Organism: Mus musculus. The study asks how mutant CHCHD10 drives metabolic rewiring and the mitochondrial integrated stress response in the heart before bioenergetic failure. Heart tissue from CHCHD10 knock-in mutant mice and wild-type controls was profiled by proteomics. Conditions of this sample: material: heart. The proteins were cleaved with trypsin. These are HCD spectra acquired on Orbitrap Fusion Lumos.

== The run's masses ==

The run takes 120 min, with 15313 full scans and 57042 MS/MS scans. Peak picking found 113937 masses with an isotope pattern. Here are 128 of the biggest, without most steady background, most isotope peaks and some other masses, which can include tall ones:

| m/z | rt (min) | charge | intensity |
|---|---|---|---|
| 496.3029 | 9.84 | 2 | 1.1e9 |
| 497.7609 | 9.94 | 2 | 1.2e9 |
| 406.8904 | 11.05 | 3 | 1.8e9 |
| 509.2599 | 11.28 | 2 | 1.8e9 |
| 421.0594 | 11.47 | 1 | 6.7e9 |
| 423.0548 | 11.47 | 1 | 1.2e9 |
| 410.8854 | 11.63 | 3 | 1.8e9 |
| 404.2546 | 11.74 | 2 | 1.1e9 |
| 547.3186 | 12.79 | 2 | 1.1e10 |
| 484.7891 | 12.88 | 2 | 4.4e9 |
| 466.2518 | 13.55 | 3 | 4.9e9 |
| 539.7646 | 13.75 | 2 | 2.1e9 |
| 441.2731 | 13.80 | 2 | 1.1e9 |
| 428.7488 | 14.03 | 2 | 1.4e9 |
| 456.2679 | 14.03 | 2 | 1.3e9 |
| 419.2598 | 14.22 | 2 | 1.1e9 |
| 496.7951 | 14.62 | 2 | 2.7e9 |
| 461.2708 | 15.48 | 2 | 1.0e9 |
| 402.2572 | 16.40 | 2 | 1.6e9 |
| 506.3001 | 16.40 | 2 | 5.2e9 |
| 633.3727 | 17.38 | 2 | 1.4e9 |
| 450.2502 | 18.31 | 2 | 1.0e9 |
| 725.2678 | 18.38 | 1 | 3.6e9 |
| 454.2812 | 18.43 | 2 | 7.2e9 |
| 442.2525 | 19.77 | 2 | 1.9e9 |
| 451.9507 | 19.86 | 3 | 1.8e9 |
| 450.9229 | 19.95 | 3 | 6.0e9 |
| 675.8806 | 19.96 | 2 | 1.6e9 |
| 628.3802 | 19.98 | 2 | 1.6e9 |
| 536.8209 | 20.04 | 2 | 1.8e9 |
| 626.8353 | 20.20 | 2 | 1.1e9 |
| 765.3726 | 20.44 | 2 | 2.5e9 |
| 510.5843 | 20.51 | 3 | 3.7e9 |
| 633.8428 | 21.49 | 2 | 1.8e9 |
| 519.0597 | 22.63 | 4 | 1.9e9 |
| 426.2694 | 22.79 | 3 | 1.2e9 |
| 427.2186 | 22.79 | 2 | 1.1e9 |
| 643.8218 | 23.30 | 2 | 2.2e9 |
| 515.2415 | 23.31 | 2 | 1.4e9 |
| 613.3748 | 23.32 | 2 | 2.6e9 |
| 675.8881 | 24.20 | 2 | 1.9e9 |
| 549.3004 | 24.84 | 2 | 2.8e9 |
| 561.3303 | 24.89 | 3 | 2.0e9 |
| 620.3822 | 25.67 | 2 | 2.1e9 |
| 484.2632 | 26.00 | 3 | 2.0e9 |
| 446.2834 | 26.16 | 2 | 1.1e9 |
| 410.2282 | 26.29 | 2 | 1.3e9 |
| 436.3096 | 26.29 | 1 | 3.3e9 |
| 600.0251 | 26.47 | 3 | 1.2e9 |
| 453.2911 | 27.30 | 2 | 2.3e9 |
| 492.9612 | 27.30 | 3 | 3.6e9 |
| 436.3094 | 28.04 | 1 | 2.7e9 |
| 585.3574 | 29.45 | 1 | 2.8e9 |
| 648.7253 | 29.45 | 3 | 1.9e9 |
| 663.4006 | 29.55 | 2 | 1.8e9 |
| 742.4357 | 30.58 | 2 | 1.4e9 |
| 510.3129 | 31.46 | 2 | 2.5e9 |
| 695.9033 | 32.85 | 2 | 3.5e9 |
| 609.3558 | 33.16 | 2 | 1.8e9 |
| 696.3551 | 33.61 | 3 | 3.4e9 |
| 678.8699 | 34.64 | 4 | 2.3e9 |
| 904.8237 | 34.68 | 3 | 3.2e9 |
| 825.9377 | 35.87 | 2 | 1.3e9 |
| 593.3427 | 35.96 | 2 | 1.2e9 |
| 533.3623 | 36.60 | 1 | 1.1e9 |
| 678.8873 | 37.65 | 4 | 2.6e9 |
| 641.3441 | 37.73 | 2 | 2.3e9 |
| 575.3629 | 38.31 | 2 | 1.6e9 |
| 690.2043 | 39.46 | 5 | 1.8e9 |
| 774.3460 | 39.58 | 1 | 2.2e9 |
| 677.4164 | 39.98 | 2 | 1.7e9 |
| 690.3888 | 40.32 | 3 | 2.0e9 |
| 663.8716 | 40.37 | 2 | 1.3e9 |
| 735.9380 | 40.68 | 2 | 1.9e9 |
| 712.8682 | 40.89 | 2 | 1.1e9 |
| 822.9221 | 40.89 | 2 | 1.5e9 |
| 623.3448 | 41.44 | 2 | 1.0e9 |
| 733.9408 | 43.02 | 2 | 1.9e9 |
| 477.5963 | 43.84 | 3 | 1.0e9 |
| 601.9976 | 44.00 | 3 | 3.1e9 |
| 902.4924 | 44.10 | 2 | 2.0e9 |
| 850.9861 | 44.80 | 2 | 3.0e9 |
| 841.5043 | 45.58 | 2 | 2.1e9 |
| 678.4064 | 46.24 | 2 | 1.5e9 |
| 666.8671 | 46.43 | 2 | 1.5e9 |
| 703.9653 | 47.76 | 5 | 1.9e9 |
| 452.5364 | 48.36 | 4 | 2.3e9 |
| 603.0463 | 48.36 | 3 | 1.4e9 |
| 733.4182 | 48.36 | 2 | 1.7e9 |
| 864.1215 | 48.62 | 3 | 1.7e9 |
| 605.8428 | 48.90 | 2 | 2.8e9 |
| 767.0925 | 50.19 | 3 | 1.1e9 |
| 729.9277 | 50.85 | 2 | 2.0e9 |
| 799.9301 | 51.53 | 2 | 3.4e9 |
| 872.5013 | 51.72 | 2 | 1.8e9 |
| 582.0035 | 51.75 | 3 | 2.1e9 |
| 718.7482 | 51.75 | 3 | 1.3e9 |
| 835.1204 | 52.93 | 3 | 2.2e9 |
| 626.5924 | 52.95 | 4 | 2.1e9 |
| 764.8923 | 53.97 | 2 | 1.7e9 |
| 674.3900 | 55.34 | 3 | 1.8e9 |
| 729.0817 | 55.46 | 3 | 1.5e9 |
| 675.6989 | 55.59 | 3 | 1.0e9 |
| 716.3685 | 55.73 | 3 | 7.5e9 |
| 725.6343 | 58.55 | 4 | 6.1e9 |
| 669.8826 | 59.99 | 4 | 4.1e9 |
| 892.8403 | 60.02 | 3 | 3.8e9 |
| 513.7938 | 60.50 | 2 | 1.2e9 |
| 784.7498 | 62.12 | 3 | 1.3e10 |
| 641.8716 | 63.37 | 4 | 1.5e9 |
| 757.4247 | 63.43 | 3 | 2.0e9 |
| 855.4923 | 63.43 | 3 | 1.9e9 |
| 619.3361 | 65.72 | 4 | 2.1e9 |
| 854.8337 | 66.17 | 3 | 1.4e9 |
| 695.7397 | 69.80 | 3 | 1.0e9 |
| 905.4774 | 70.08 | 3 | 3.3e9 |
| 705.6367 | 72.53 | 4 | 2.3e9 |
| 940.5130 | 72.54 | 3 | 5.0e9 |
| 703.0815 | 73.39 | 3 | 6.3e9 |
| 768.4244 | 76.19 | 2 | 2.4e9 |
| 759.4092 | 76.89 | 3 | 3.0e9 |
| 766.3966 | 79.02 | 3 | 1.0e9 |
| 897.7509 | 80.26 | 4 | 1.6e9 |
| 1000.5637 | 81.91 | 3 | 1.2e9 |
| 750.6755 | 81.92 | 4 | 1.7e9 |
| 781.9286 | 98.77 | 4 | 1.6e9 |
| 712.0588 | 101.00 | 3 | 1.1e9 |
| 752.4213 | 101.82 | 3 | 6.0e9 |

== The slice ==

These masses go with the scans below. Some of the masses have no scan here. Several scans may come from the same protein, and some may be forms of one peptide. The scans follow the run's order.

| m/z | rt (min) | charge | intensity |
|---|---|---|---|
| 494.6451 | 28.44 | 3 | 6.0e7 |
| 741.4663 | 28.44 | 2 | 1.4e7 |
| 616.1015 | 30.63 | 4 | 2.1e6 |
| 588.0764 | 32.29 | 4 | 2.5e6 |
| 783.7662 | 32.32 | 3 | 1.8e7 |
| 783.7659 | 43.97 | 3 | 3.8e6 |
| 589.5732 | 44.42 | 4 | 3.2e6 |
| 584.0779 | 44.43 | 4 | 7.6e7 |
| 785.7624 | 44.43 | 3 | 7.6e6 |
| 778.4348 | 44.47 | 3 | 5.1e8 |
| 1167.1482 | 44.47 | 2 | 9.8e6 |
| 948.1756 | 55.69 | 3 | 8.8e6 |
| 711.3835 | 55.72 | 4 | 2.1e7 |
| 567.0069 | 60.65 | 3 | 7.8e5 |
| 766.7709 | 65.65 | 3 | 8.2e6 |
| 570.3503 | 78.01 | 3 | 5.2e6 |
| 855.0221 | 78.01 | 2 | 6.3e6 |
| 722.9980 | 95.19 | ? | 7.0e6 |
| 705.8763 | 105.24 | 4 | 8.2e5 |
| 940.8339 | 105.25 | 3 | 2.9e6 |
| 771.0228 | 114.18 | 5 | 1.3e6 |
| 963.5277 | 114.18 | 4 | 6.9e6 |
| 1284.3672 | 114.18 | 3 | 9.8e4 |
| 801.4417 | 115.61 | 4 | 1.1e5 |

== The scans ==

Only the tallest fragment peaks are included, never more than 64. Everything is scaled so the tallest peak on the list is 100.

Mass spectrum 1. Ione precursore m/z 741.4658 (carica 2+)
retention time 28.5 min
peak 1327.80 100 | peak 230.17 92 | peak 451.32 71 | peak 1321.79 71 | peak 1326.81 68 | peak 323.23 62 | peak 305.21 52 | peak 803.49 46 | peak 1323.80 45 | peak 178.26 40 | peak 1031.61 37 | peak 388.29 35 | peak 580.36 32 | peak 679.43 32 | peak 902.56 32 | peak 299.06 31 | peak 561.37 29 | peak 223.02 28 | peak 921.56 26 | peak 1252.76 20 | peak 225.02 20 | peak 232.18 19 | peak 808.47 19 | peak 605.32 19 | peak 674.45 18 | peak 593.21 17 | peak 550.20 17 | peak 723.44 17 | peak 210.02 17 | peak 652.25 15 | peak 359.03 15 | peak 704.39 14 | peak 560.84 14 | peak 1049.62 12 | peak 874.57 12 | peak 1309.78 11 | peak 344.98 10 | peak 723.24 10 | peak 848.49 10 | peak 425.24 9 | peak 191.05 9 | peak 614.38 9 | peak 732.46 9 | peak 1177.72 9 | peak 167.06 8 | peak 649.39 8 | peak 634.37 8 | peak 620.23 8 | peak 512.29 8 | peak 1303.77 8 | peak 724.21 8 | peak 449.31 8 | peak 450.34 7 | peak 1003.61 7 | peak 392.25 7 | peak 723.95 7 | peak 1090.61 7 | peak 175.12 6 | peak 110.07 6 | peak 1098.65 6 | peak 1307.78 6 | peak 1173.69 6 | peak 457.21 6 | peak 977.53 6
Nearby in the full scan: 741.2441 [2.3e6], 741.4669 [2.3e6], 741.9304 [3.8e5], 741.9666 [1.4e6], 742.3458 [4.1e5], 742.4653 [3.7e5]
Suggested sequence: K(tmtpro)QLEVEK(tmtpro), fairly confident, 85%
Protein: Myosin-6 (Myh6, Q02566)
Fragment matches:
intact tag: 305.21
y1: 451.32
b2: 561.37
y2: 580.36
b3: 674.45
y3: 679.43
p-18(2+): 732.46
b4: 803.49
y4: 808.47
a5: 874.57
b5: 902.56
y5: 921.56
a6: 1003.61
b6: 1031.61
y6: 1049.62

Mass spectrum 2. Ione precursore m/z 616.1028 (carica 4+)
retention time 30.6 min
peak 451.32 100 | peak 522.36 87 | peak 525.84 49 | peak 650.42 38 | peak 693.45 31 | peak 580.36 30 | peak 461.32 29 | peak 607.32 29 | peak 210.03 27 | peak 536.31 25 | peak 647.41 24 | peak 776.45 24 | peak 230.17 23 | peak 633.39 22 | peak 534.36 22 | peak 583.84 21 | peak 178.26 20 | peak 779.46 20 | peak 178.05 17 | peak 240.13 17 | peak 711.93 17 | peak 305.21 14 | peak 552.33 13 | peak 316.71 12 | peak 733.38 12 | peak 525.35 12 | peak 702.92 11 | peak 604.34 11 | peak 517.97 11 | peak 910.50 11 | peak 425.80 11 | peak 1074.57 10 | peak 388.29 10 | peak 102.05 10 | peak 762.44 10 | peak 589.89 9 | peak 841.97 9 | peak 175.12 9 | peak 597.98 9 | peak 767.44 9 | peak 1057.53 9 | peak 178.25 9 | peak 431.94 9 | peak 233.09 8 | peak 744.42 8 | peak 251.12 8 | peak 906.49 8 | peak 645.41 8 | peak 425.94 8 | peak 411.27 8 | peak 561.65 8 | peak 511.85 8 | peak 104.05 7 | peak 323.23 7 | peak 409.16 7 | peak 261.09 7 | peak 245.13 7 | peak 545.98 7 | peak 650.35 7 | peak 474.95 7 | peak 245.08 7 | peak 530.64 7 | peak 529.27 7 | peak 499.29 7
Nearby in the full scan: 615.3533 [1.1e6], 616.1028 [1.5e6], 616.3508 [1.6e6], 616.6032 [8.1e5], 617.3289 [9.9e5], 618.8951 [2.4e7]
Suggested sequence: (tmtpro)-KLAEK(tmtpro)DEEMEQAK(tmtpro), fairly confident, 85% / K(tmtpro)LAEK(tmtpro)DEEMEQAK(tmtpro), doubtful, 10%
The fragments leave the site open.
Protein: Myosin-6 (Myh6, Q02566) (or a close relative)
Fragment matches (first sequence):
Imm-E: 102.05
Imm-M: 104.05
int EM-28: 233.09
int DE: 245.08
int EM: 261.09
intact tag: 305.21
b6(3+): 431.94
y1: 451.32
b7(3+): 474.95
b8(3+): 517.97
y2: 522.36
b9(3+): 561.65
b5(2+): 589.89
y3-17: 633.39
b6(2+): 647.41
y3: 650.42
b7-18(2+): 702.92
b7(2+): 711.93
b8-18(2+): 767.44
b8(2+): 776.45
y4: 779.46
b9(2+): 841.97
b10(2+): 906.49
y5: 910.50

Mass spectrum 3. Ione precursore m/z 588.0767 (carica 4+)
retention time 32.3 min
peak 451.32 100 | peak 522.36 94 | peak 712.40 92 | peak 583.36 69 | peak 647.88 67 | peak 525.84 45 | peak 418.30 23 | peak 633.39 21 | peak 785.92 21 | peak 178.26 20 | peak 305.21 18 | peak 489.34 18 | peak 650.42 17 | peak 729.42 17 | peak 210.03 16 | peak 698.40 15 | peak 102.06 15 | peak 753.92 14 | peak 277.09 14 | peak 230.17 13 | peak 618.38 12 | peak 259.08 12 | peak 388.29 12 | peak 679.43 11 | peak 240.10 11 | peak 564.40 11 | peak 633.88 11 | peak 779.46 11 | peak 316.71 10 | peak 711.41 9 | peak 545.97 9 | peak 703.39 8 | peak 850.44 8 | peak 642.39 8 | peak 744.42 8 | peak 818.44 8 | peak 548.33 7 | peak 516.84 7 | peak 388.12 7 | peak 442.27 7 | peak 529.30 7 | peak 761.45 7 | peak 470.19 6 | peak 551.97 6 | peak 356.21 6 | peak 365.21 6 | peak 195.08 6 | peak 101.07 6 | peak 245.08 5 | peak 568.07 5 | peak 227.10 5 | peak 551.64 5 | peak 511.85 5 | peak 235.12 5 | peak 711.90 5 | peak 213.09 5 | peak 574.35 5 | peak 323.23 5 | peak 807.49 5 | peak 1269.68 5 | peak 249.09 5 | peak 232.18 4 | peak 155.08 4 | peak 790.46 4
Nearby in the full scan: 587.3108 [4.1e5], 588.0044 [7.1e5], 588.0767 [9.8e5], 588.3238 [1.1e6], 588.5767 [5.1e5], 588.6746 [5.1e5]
Compared with scan 2, this peptide measures about 112.10 Da lighter. Shared peaks include that scan's y1, y2, y3 and y4. Shifted by that mass, divided by the ion's charge: scan 2's b9(2+) to 785.92 (b8(2+) here), b10(2+) to 850.44 (b9(2+) here).
Suggested sequence: (tmtpro)-LAEK(tmtpro)DEEM(ox)EQAK(tmtpro), confident, 99%
Protein: Myosin-6 (Myh6, Q02566) (or a close relative)
Fragment matches:
Imm-Q: 101.07
Imm-E: 102.06
int DE: 245.08
int EM(ox)-28: 249.09
int EM(ox)-18: 259.08
int EM(ox): 277.09
intact tag: 305.21
b1: 418.30
y1: 451.32
b2: 489.34
b4-18(2+): 516.84
y2: 522.36
b4(2+): 525.84
int K(tmtpro)D: 548.33
b5-18(2+): 574.35
b5(2+): 583.36
b3: 618.38
y3-17: 633.39
b6(2+): 647.88
y3: 650.42
b7-18(2+): 703.39
b7(2+): 712.40
y4-18: 761.45
y4: 779.46
b8(2+): 785.92
b9(2+): 850.44
Likely interfering peptide: (tmtpro)-HSLSPEQDIK(tmtpro), charge 3, m/z 588.01; its peaks: b2 529.30, y2 564.40, b3 642.39, y3 679.43, b4 729.42, y4 807.49

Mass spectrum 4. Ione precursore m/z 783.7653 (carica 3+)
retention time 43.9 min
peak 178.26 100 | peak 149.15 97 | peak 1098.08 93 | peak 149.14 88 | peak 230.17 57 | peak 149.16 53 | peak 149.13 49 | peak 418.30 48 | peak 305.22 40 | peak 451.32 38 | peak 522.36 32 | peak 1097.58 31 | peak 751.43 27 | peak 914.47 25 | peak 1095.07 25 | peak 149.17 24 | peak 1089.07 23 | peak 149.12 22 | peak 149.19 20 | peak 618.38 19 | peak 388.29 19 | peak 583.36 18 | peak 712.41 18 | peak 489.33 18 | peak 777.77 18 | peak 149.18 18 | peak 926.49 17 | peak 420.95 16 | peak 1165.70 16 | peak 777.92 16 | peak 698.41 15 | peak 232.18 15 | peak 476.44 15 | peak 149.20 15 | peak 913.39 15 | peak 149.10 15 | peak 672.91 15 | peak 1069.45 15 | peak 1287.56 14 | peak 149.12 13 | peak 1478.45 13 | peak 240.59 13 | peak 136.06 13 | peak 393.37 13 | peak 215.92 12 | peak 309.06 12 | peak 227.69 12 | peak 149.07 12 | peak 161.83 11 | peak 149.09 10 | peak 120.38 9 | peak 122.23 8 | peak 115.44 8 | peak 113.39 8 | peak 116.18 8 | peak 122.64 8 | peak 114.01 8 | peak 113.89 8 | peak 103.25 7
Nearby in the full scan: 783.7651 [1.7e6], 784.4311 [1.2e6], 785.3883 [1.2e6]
The same neutral mass as scan 3, in a different charge state, but 12 min later. Shared peaks include scan 3's b1, b2, b3, b5(2+), b7(2+), y1 and y2.
Suggested sequence: (tmtpro)-LAEK(tmtpro)DEEM(ox)EQAK(tmtpro), confident, 99%
Protein: Myosin-6 (Myh6, Q02566) (or a close relative)
Fragment matches:
intact tag: 305.22
b1: 418.30
y1: 451.32
b2: 489.33
y2: 522.36
b5(2+): 583.36
b3: 618.38
b7(2+): 712.41
p-18(3+): 777.77
b10(2+): 914.47
y5: 926.49
b5: 1165.70

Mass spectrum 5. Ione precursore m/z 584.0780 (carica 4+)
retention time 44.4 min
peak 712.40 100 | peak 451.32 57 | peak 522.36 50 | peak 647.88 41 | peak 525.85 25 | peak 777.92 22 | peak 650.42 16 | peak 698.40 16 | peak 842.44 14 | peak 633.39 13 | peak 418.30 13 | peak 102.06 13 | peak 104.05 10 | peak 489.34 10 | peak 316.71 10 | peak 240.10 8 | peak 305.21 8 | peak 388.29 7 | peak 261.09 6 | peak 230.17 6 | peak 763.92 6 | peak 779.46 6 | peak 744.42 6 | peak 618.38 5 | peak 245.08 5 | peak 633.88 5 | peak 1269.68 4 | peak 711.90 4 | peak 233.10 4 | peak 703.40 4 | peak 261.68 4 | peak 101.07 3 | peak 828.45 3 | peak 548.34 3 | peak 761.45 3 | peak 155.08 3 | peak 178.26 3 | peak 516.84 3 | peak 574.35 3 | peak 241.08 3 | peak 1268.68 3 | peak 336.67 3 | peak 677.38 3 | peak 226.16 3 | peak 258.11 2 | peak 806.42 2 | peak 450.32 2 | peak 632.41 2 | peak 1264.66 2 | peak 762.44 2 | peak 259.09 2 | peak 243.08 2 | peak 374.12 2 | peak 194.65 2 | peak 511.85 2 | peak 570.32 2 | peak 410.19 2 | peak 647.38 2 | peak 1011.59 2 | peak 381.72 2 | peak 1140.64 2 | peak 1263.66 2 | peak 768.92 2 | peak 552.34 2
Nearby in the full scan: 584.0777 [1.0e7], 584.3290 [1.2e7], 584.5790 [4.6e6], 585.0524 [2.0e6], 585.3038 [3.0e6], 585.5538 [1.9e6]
Compared with scan 4, this peptide measures about 15.99 Da lighter. Recurring here: scan 4's b1, b2, b3, b7(2+), y1 and y2.
Suggested sequence: (tmtpro)-LAEK(tmtpro)DEEMEQAK(tmtpro), confident, 99%
Protein: Myosin-6 (Myh6, Q02566) (or a close relative)
Fragment matches:
Imm-Q: 101.07
Imm-E: 102.06
Imm-M: 104.05
y1(2+): 226.16
int EM-28: 233.10
int EQ-18: 240.10
int EE-18: 241.08
int EM-18: 243.08
int DE: 245.08
int EQ: 258.11
int EE: 259.09
int EM: 261.09
y2(2+): 261.68
intact tag: 305.21
int DEE: 374.12
y4-17(2+): 381.72
b1: 418.30
y1: 451.32
b2: 489.34
b4-18(2+): 516.84
y2: 522.36
b4(2+): 525.85
int K(tmtpro)D: 548.34
b5-18(2+): 574.35
b3: 618.38
y3-18: 632.41
y3-17: 633.39
b6(2+): 647.88
y3: 650.42
int EK(tmtpro)D: 677.38
b7-18(2+): 703.40
b7(2+): 712.40
y4-18: 761.45
y4-17: 762.44
b8-18(2+): 768.92
b8(2+): 777.92
y4: 779.46
int EK(tmtpro)DE: 806.42
b9(2+): 842.44

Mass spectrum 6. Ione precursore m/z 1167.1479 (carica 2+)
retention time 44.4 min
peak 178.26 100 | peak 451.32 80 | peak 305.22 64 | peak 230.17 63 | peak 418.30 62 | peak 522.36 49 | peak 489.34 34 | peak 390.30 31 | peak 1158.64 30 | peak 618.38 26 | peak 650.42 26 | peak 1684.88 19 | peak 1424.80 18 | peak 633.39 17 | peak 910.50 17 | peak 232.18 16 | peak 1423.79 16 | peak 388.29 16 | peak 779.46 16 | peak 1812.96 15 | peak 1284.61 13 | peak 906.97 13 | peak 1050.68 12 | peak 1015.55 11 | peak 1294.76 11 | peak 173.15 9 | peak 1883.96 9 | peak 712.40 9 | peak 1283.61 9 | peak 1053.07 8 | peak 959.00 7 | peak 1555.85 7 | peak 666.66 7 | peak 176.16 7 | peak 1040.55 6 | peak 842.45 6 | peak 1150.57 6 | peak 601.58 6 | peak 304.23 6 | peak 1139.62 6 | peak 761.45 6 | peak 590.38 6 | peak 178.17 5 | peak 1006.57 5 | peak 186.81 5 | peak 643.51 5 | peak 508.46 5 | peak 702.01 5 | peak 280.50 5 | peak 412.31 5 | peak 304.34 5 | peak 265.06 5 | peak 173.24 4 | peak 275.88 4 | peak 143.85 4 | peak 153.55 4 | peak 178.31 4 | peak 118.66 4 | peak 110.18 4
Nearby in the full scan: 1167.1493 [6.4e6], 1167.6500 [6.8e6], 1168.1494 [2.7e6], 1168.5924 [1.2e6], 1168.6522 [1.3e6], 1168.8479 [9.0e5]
Same neutral mass as scan 5, at another charge and at about the same time. Recurring here: scan 5's b2, b3, b7(2+), b9(2+), y1, y2, y3 and y4.
Suggested sequence: (tmtpro)-LAEK(tmtpro)DEEMEQAK(tmtpro), confident, 99%
Protein: Myosin-6 (Myh6, Q02566) (or a close relative)
Fragment matches:
intact tag: 305.22
a1: 390.30
b1: 418.30
y1: 451.32
b2: 489.34
y2: 522.36
a3: 590.38
b3: 618.38
y3-17: 633.39
y3: 650.42
b7(2+): 712.40
y4-18: 761.45
y4: 779.46
b9(2+): 842.45
y5: 910.50
b4: 1050.68
y7-18: 1150.57
p-17(2+): 1158.64
y8: 1283.61
y8 iso1: 1284.61
b6: 1294.76
b7: 1423.79
b7 iso1: 1424.80

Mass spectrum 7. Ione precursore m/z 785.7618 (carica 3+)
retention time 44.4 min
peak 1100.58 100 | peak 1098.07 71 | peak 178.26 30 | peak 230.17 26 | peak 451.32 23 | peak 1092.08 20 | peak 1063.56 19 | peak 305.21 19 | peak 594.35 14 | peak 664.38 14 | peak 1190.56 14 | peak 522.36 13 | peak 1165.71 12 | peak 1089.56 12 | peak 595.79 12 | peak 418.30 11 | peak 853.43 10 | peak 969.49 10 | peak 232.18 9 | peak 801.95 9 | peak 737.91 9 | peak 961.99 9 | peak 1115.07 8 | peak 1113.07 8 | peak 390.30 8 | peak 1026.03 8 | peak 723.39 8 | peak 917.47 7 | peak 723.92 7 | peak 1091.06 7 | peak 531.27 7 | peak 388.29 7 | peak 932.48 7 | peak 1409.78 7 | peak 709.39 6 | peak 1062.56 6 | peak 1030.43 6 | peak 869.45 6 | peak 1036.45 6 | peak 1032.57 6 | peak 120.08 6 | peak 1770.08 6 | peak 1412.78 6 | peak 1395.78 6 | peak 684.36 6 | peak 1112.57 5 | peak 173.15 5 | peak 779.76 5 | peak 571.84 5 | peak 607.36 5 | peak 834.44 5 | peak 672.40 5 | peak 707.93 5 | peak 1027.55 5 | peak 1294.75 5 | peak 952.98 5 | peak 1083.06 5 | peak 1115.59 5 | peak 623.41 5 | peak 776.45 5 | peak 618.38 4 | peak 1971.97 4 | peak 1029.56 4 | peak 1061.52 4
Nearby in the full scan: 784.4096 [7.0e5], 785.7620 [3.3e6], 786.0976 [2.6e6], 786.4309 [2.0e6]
Compared with scan 5, the neutral mass is about 21.98 Da heavier. Recurring here: that scan's b1, b3, y1 and y2. Moved by the same mass, divided by the ion's charge: scan 5's b9(2+) to 853.43.
Suggested sequence: (tmtpro)-LAEK(tmtpro)DEEMEQAK(tmtpro), carrying a sodium ion in place of a proton (+21.982 Da) at an undetermined site, fairly confident, 90%
Protein: Myosin-6 (Myh6, Q02566) (or a close relative)
Fragment matches:
intact tag: 305.21
a1: 390.30
b1: 418.30
y1: 451.32
y2: 522.36
y6(2+): 531.27
y7(2+): 595.79
b3: 618.38
p-18(3+): 779.76
b9(2+): 853.43
y9(2+): 869.45
b10(2+): 917.47
y5: 932.48
b11(2+): 952.98
y11(2+): 969.49
y6: 1061.52
b5: 1165.71
y7: 1190.56
b6: 1294.75

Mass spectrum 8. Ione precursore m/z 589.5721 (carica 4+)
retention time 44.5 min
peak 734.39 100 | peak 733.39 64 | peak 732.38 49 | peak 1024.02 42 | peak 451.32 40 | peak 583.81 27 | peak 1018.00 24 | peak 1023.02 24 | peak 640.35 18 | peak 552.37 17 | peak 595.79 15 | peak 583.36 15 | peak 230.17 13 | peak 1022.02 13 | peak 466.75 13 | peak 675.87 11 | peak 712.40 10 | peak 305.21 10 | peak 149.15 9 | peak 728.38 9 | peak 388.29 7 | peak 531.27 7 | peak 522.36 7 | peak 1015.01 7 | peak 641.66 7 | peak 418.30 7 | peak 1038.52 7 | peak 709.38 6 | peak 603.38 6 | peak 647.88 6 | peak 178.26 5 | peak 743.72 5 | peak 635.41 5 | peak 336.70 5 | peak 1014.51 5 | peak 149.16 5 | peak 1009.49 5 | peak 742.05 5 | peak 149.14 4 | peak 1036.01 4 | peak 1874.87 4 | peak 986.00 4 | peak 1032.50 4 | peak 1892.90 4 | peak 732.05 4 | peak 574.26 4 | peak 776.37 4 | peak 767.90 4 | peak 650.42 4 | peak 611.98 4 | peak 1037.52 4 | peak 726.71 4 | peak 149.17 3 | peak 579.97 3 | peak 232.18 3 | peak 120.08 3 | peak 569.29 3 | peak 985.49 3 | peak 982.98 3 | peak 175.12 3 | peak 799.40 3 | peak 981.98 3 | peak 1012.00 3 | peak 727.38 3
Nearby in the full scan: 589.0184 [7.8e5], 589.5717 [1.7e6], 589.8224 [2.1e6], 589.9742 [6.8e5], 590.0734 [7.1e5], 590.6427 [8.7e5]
The same neutral mass as scan 7, at another charge and at about the same time. The peaks in common include that scan's b1, y1, y2, y6(2+) and y7(2+).
Suggested sequence: (tmtpro)-LAEK(tmtpro)DEEMEQAK(tmtpro) + a sodium ion in place of a proton (+21.982 Da) (site open), fairly confident, 90%
Protein: Myosin-6 (Myh6, Q02566) (or a close relative)
Fragment matches:
intact tag: 305.21
b1: 418.30
y1: 451.32
y5(2+): 466.75
y2: 522.36
y6(2+): 531.27
y9(3+): 579.97
b5(2+): 583.36
y7(2+): 595.79
b6(2+): 647.88
y3: 650.42
b7(2+): 712.40

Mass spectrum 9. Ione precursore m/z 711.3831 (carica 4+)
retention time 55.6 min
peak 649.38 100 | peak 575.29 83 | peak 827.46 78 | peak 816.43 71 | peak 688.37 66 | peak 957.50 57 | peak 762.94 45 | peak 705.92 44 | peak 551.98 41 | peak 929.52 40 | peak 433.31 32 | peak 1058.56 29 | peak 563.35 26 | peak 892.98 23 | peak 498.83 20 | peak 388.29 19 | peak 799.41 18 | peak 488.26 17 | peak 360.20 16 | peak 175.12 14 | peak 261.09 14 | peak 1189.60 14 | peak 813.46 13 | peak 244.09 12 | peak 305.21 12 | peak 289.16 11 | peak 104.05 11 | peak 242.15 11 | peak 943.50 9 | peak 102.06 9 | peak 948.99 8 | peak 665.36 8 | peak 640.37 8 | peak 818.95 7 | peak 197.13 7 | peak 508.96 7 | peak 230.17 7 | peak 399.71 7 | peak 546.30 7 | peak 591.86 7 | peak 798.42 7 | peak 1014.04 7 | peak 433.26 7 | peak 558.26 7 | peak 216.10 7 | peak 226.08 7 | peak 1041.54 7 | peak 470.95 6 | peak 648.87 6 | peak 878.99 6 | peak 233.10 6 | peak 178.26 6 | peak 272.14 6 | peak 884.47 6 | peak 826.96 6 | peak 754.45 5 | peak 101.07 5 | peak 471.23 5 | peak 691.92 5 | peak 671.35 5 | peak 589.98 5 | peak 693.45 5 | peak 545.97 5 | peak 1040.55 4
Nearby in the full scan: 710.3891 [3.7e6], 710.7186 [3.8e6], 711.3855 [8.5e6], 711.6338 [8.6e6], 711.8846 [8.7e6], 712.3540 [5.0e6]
Suggested sequence: (tmtpro)-KK(tmtpro)MEGDLNEMEIQLSQANR, leaning, 80% / K(tmtpro)K(tmtpro)MEGDLNEMEIQLSQANR, doubtful, 20%
The fragments leave the site open.
Protein: Myosin-6 (Myh6, Q02566)
Fragment matches (first sequence):
Imm-Q: 101.07
Imm-E: 102.06
Imm-M: 104.05
y1: 175.12
int SQ: 216.10
int NE-18: 226.08
int ME-28: 233.10
int IQ: 242.15
int NE: 244.09
int ME: 261.09
y2-17: 272.14
y2: 289.16
intact tag: 305.21
y3: 360.20
y7-18(2+): 399.71
b6(3+): 433.26
b1: 433.31
b7(3+): 470.95
y4-17: 471.23
y4: 488.26
b3(2+): 498.83
b8(3+): 508.96
b9(3+): 551.98
y5-17: 558.26
b4(2+): 563.35
y5: 575.29
b5(2+): 591.86
b6-18(2+): 640.37
b6(2+): 649.38
y6-17: 671.35
y6: 688.37
b7(2+): 705.92
b8(2+): 762.94
y7-18: 798.42
y7-17: 799.41
y7: 816.43
b9-17(2+): 818.95
b9(2+): 827.46
b10-17(2+): 884.47
b10(2+): 892.98
y8: 929.52
b11-17(2+): 948.99
b11(2+): 957.50
b12(2+): 1014.04
y9-18: 1040.55
y9-17: 1041.54
y9: 1058.56
y10: 1189.60

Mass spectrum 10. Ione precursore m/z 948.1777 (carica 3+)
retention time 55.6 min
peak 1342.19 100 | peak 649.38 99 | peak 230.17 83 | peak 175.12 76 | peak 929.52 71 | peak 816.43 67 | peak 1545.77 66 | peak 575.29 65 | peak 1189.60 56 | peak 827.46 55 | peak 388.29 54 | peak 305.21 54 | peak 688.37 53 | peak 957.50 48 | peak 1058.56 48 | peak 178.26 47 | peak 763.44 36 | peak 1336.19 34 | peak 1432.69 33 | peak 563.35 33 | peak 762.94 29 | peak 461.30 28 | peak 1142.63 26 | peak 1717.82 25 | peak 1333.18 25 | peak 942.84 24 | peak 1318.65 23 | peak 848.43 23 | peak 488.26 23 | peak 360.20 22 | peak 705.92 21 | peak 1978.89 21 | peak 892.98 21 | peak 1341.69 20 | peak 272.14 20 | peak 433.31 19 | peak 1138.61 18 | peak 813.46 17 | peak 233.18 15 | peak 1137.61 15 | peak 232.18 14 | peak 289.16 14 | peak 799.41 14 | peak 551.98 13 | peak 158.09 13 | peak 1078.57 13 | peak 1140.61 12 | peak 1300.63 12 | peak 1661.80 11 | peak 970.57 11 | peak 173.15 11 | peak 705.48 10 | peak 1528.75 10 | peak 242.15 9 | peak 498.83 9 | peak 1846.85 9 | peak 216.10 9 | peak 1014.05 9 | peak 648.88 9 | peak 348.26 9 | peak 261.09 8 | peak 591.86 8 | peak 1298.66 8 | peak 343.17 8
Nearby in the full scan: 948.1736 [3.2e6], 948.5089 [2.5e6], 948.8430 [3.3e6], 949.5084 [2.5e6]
Suggested sequence: (tmtpro)-KK(tmtpro)MEGDLNEMEIQLSQANR, confident, 99%
Protein: Myosin-6 (Myh6, Q02566)
Fragment matches:
y1-17: 158.09
y1: 175.12
int SQ: 216.10
int IQ: 242.15
int ME: 261.09
y2-17: 272.14
y2: 289.16
intact tag: 305.21
y3-17: 343.17
y3: 360.20
b1: 433.31
y4: 488.26
b3(2+): 498.83
b4(2+): 563.35
y5: 575.29
b5(2+): 591.86
b6(2+): 649.38
y6: 688.37
b7(2+): 705.92
b8(2+): 762.94
b8(2+) iso1: 763.44
y7-17: 799.41
y7: 816.43
b9(2+): 827.46
b10(2+): 892.98
y8: 929.52
b11(2+): 957.50
b12(2+): 1014.05
y9: 1058.56
y10: 1189.60
y11-18: 1300.63
y11: 1318.65
y12: 1432.69
y13-17: 1528.75
y13: 1545.77
y15: 1717.82
y16: 1846.85

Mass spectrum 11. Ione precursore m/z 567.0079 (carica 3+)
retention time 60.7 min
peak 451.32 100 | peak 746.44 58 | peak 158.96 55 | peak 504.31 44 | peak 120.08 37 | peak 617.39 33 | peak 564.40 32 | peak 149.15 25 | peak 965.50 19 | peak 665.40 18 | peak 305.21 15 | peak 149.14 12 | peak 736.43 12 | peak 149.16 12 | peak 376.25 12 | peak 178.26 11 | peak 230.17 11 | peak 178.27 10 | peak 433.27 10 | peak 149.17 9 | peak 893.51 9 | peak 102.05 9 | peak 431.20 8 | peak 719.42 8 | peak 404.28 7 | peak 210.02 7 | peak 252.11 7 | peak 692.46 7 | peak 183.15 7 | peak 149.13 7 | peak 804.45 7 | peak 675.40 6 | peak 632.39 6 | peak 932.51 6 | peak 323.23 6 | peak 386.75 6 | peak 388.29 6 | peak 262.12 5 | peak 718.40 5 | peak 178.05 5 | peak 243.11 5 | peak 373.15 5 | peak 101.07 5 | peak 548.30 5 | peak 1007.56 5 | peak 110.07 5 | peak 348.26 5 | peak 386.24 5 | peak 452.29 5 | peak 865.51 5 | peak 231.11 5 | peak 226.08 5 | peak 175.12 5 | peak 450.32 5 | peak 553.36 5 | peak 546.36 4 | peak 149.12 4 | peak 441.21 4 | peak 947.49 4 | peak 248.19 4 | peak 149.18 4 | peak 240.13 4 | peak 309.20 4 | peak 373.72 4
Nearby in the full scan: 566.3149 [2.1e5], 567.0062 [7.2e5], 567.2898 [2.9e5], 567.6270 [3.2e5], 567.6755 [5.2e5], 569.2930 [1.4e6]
Suggested sequence: (tmtpro)-AQLEFNQIK(tmtpro), confident, 99%
Protein: Myosin-6 (Myh6, Q02566) (or a close relative)
Fragment matches:
Imm-Q: 101.07
Imm-E: 102.05
Imm-F: 120.08
int NQ: 243.11
int FN: 262.12
intact tag: 305.21
a1: 348.26
b1: 376.25
y1: 451.32
b2: 504.31
y2: 564.40
b3: 617.39
y3: 692.46
b4: 746.44
a5: 865.51
b5: 893.51
b6: 1007.56

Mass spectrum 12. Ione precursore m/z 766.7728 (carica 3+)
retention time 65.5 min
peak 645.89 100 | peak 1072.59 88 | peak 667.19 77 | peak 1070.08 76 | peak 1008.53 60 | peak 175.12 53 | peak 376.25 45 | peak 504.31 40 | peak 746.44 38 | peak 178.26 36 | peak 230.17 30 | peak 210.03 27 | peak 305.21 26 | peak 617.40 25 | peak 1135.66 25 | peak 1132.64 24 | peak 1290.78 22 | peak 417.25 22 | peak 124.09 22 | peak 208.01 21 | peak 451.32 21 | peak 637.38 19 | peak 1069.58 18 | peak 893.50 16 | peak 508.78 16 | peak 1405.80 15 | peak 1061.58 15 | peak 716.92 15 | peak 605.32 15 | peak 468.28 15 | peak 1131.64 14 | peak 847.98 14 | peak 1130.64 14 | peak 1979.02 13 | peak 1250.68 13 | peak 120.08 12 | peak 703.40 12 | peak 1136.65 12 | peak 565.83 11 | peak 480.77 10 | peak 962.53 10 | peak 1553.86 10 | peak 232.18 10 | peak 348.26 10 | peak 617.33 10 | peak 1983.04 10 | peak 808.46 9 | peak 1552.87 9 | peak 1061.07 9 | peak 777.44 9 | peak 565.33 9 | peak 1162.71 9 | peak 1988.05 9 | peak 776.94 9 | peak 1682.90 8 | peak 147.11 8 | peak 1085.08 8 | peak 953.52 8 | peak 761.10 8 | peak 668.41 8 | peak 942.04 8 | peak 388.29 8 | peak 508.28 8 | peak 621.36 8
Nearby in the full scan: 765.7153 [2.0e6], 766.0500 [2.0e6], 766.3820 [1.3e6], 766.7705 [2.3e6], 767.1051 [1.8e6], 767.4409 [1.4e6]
Against scan 11, this peptide measures about 599.29 Da heavier. Shared peaks include that scan's b1, b2, b3, b4 and b5.
Suggested sequence: (tmtpro)-AQLEFN(deam)QIK(tmtpro)AEIER, confident, 99%
Protein: Myosin-6 (Myh6, Q02566) (or a close relative)
Fragment matches:
Imm-F: 120.08
y1: 175.12
intact tag: 305.21
a1: 348.26
b1: 376.25
y3: 417.25
b2: 504.31
y5: 617.33
b3: 617.40
y8-17(2+): 637.38
y8(2+): 645.89
y9(2+): 703.40
b4: 746.44
p-17(3+): 761.10
y10(2+): 776.94
y10(2+) iso1: 777.44
b5: 893.50
y13-17(2+): 953.52
b6: 1008.53
y7: 1162.71
y8: 1290.78
y9: 1405.80
y10: 1552.87
y10 iso1: 1553.86

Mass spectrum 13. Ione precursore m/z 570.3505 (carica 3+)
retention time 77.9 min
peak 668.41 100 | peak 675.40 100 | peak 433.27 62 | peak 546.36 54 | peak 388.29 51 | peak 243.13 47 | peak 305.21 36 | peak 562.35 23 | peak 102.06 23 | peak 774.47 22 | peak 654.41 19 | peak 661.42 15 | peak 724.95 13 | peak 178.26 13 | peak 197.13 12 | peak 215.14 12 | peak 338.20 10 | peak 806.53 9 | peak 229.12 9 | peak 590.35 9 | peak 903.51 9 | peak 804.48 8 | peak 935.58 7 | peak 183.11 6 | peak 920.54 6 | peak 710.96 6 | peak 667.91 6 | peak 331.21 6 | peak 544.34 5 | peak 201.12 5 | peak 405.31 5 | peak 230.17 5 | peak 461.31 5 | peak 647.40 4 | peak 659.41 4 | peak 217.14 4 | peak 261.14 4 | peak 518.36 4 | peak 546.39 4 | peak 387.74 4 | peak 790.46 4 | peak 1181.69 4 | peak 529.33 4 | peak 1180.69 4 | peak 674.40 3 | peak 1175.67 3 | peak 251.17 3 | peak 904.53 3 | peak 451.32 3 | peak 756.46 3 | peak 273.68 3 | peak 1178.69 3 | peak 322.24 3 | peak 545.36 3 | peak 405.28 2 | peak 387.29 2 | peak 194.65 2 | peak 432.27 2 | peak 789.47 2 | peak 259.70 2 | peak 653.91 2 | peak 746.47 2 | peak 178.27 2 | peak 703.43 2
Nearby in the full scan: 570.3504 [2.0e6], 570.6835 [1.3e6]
Suggested sequence: (tmtpro)-QLEVEK(tmtpro)LEL, confident, 99%
Protein: Myosin-6 (Myh6, Q02566)
Fragment matches:
Imm-E: 102.06
int EV-28: 201.12
int EV: 229.12
y2-18: 243.13
y2: 261.14
intact tag: 305.21
a1: 405.28
b1: 433.27
a2: 518.36
b2-17: 529.33
int EK(tmtpro)-18: 544.34
b2: 546.36
int K(tmtpro)L: 546.39
int EK(tmtpro): 562.35
a3: 647.40
b6-18(2+): 659.41
int VEK(tmtpro): 661.42
b6(2+): 668.41
b3: 675.40
b7(2+): 724.95
a4: 746.47
b4-18: 756.46
b4: 774.47
b8(2+): 789.47
int EVEK(tmtpro): 790.46
int EK(tmtpro)LE: 804.48
y4: 806.53
b5: 903.51
y5: 935.58

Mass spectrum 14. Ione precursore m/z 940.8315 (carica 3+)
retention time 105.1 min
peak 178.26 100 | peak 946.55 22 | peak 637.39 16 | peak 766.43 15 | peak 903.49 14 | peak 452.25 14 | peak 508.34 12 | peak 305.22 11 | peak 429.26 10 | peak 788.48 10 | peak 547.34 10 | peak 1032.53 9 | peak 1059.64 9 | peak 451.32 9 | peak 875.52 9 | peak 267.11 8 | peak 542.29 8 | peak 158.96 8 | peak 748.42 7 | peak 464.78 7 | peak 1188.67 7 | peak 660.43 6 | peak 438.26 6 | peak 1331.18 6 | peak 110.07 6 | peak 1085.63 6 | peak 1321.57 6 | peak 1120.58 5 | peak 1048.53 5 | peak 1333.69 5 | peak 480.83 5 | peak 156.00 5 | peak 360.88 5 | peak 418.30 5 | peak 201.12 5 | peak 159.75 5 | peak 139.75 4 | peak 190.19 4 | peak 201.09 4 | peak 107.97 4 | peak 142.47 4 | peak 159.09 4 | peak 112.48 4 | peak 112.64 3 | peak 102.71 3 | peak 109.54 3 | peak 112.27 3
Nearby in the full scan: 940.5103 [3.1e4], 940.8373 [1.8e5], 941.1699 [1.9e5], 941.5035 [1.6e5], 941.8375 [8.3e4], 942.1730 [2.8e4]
Suggested sequence: (tmtpro)-LELQSALEEAEASLEHEEGK(tmtpro), confident, 99%
Protein: Myosin-6 (Myh6, Q02566) (or a close relative)
Fragment matches:
Imm-H: 110.07
int EA: 201.09
int SL: 201.12
int EH: 267.11
intact tag: 305.22
b1: 418.30
y1: 451.32
y5(2+): 452.25
y2: 508.34
b2: 547.34
y3: 637.39
b3: 660.43
y4-18: 748.42
y4: 766.43
b4: 788.48
b5: 875.52
y5: 903.49
b6: 946.55
y6: 1032.53
b7: 1059.64
b8: 1188.67

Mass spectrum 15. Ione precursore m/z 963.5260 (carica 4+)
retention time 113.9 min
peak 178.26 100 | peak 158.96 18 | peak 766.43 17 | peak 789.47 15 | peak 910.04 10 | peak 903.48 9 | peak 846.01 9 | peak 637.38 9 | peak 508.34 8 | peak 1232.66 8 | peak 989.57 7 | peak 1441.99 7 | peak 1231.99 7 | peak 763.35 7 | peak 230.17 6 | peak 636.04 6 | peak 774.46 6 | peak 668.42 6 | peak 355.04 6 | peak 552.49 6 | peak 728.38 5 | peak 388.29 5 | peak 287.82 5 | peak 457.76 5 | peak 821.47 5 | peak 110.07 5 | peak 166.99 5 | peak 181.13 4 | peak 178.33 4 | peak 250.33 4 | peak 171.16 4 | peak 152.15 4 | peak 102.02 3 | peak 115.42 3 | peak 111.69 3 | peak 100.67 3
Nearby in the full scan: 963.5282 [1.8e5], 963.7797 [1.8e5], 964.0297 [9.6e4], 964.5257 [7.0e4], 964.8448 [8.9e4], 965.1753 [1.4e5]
Compared with scan 14, this peptide measures about 1030.60 Da heavier. Shared peaks include scan 14's y2, y3, y4 and y5.
Suggested sequence: (tmtpro)-QLEVEK(tmtpro)LELQSALEEAEASLEHEEGK(tmtpro), fairly confident, 90%
Protein: Myosin-6 (Myh6, Q02566)
Fragment matches:
Imm-H: 110.07
y2: 508.34
y3: 637.38
b6(2+): 668.42
y4: 766.43
b4: 774.46
b8(2+): 789.47
b9(2+): 846.01
y5: 903.48
b10(2+): 910.04
y8: 1232.66

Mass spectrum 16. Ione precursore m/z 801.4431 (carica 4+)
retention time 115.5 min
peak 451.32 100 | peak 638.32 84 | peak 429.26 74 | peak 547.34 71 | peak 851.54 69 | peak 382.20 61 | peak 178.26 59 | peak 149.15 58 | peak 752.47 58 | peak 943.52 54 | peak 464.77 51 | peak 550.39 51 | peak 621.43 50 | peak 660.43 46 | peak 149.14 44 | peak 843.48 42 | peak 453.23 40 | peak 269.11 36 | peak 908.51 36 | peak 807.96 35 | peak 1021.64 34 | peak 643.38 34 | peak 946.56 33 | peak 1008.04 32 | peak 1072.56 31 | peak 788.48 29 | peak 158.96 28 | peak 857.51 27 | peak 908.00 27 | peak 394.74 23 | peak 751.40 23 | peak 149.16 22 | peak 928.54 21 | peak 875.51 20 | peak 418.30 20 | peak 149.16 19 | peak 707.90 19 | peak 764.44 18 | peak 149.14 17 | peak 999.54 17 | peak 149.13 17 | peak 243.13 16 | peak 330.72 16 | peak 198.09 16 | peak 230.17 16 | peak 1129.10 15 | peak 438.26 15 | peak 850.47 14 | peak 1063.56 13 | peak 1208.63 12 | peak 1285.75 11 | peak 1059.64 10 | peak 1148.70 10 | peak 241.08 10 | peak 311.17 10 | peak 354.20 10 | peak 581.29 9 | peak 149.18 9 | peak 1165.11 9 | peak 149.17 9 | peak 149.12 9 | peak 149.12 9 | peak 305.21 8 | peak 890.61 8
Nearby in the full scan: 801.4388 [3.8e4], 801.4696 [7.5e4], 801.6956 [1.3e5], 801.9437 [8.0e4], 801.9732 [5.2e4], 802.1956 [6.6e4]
Against scan 14, this peptide measures about 382.27 Da heavier. Recurring here: that scan's b1, b2, b3, b4, b5, b6 and b7. Shifted by that mass, divided by the ion's charge: scan 14's y2 to 890.61 (y5 here), y4 to 1148.70 (y7 here), y5 to 1285.75 (y8 here), y5(2+) to 643.38 (y8(2+) here).
Suggested sequence: (tmtpro)-LELQSALEEAEASLEHEEGK(tmtpro)ILR, confident, 99%
Protein: Myosin-6 (Myh6, Q02566) (or a close relative)
Fragment matches:
intact tag: 305.21
b1: 418.30
y8(3+): 429.26
b2: 547.34
y8(2+): 643.38
b3: 660.43
y9(2+): 707.90
y10(2+): 764.44
b4: 788.48
y11(2+): 807.96
y12(2+): 843.48
b5-18: 857.51
b5: 875.51
y5: 890.61
y13(2+): 908.00
y13(2+) iso1: 908.51
b6-18: 928.54
y14(2+): 943.52
b6: 946.56
y15-17(2+): 999.54
y15(2+): 1008.04
b7: 1059.64
y16-18(2+): 1063.56
y16(2+): 1072.56
y17(2+): 1129.10
y7: 1148.70
y8: 1285.75

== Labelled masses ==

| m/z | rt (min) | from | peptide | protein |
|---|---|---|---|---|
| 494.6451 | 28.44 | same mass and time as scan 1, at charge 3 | K(tmtpro)QLEVEK(tmtpro) | Myh6 |
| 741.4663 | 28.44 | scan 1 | K(tmtpro)QLEVEK(tmtpro) | Myh6 |
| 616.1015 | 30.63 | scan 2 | (tmtpro)-KLAEK(tmtpro)DEEMEQAK(tmtpro) (site uncertain) | Myh6 (or a close relative) |
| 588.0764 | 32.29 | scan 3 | (tmtpro)-LAEK(tmtpro)DEEM(ox)EQAK(tmtpro) | Myh6 (or a close relative) |
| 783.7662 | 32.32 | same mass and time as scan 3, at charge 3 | (tmtpro)-LAEK(tmtpro)DEEM(ox)EQAK(tmtpro) | Myh6 (or a close relative) |
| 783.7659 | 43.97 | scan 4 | (tmtpro)-LAEK(tmtpro)DEEM(ox)EQAK(tmtpro) | Myh6 (or a close relative) |
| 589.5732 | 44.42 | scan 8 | (tmtpro)-LAEK(tmtpro)DEEMEQAK(tmtpro) + a sodium ion in place of a proton (+21.982 Da) (site open) | Myh6 (or a close relative) |
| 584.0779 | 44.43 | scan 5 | (tmtpro)-LAEK(tmtpro)DEEMEQAK(tmtpro) | Myh6 (or a close relative) |
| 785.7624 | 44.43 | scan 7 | (tmtpro)-LAEK(tmtpro)DEEMEQAK(tmtpro) + a sodium ion in place of a proton (+21.982 Da) (site open) | Myh6 (or a close relative) |
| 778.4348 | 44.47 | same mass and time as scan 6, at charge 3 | (tmtpro)-LAEK(tmtpro)DEEMEQAK(tmtpro) | Myh6 (or a close relative) |
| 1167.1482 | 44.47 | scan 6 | (tmtpro)-LAEK(tmtpro)DEEMEQAK(tmtpro) | Myh6 (or a close relative) |
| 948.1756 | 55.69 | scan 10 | (tmtpro)-KK(tmtpro)MEGDLNEMEIQLSQANR | Myh6 |
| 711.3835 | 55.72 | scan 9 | (tmtpro)-KK(tmtpro)MEGDLNEMEIQLSQANR (site uncertain) | Myh6 |
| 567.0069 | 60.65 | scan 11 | (tmtpro)-AQLEFNQIK(tmtpro) | Myh6 (or a close relative) |
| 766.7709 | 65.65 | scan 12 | (tmtpro)-AQLEFN(deam)QIK(tmtpro)AEIER | Myh6 (or a close relative) |
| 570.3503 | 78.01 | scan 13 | (tmtpro)-QLEVEK(tmtpro)LEL | Myh6 |
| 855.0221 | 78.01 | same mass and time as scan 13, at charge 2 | (tmtpro)-QLEVEK(tmtpro)LEL | Myh6 |
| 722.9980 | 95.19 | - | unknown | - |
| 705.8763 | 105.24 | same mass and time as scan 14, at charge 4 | (tmtpro)-LELQSALEEAEASLEHEEGK(tmtpro) | Myh6 (or a close relative) |
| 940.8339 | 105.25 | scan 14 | (tmtpro)-LELQSALEEAEASLEHEEGK(tmtpro) | Myh6 (or a close relative) |
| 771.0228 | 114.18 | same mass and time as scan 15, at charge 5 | (tmtpro)-QLEVEK(tmtpro)LELQSALEEAEASLEHEEGK(tmtpro) | Myh6 |
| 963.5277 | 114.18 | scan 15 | (tmtpro)-QLEVEK(tmtpro)LELQSALEEAEASLEHEEGK(tmtpro) | Myh6 |
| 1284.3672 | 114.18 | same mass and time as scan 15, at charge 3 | (tmtpro)-QLEVEK(tmtpro)LELQSALEEAEASLEHEEGK(tmtpro) | Myh6 |
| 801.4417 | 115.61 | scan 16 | (tmtpro)-LELQSALEEAEASLEHEEGK(tmtpro)ILR | Myh6 (or a close relative) |

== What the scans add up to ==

- Scans 1, 2, 3, 4, 5, 6, 7, 8, 9, 10, 11, 12, 13, 14, 15 and 16: 10 peptides of Myosin-6 (Myh6, Q02566). These scans cover residues 1533-1589 and 1618-1636 of its 1938 residues. 6 of the peptides could also come from a close relative.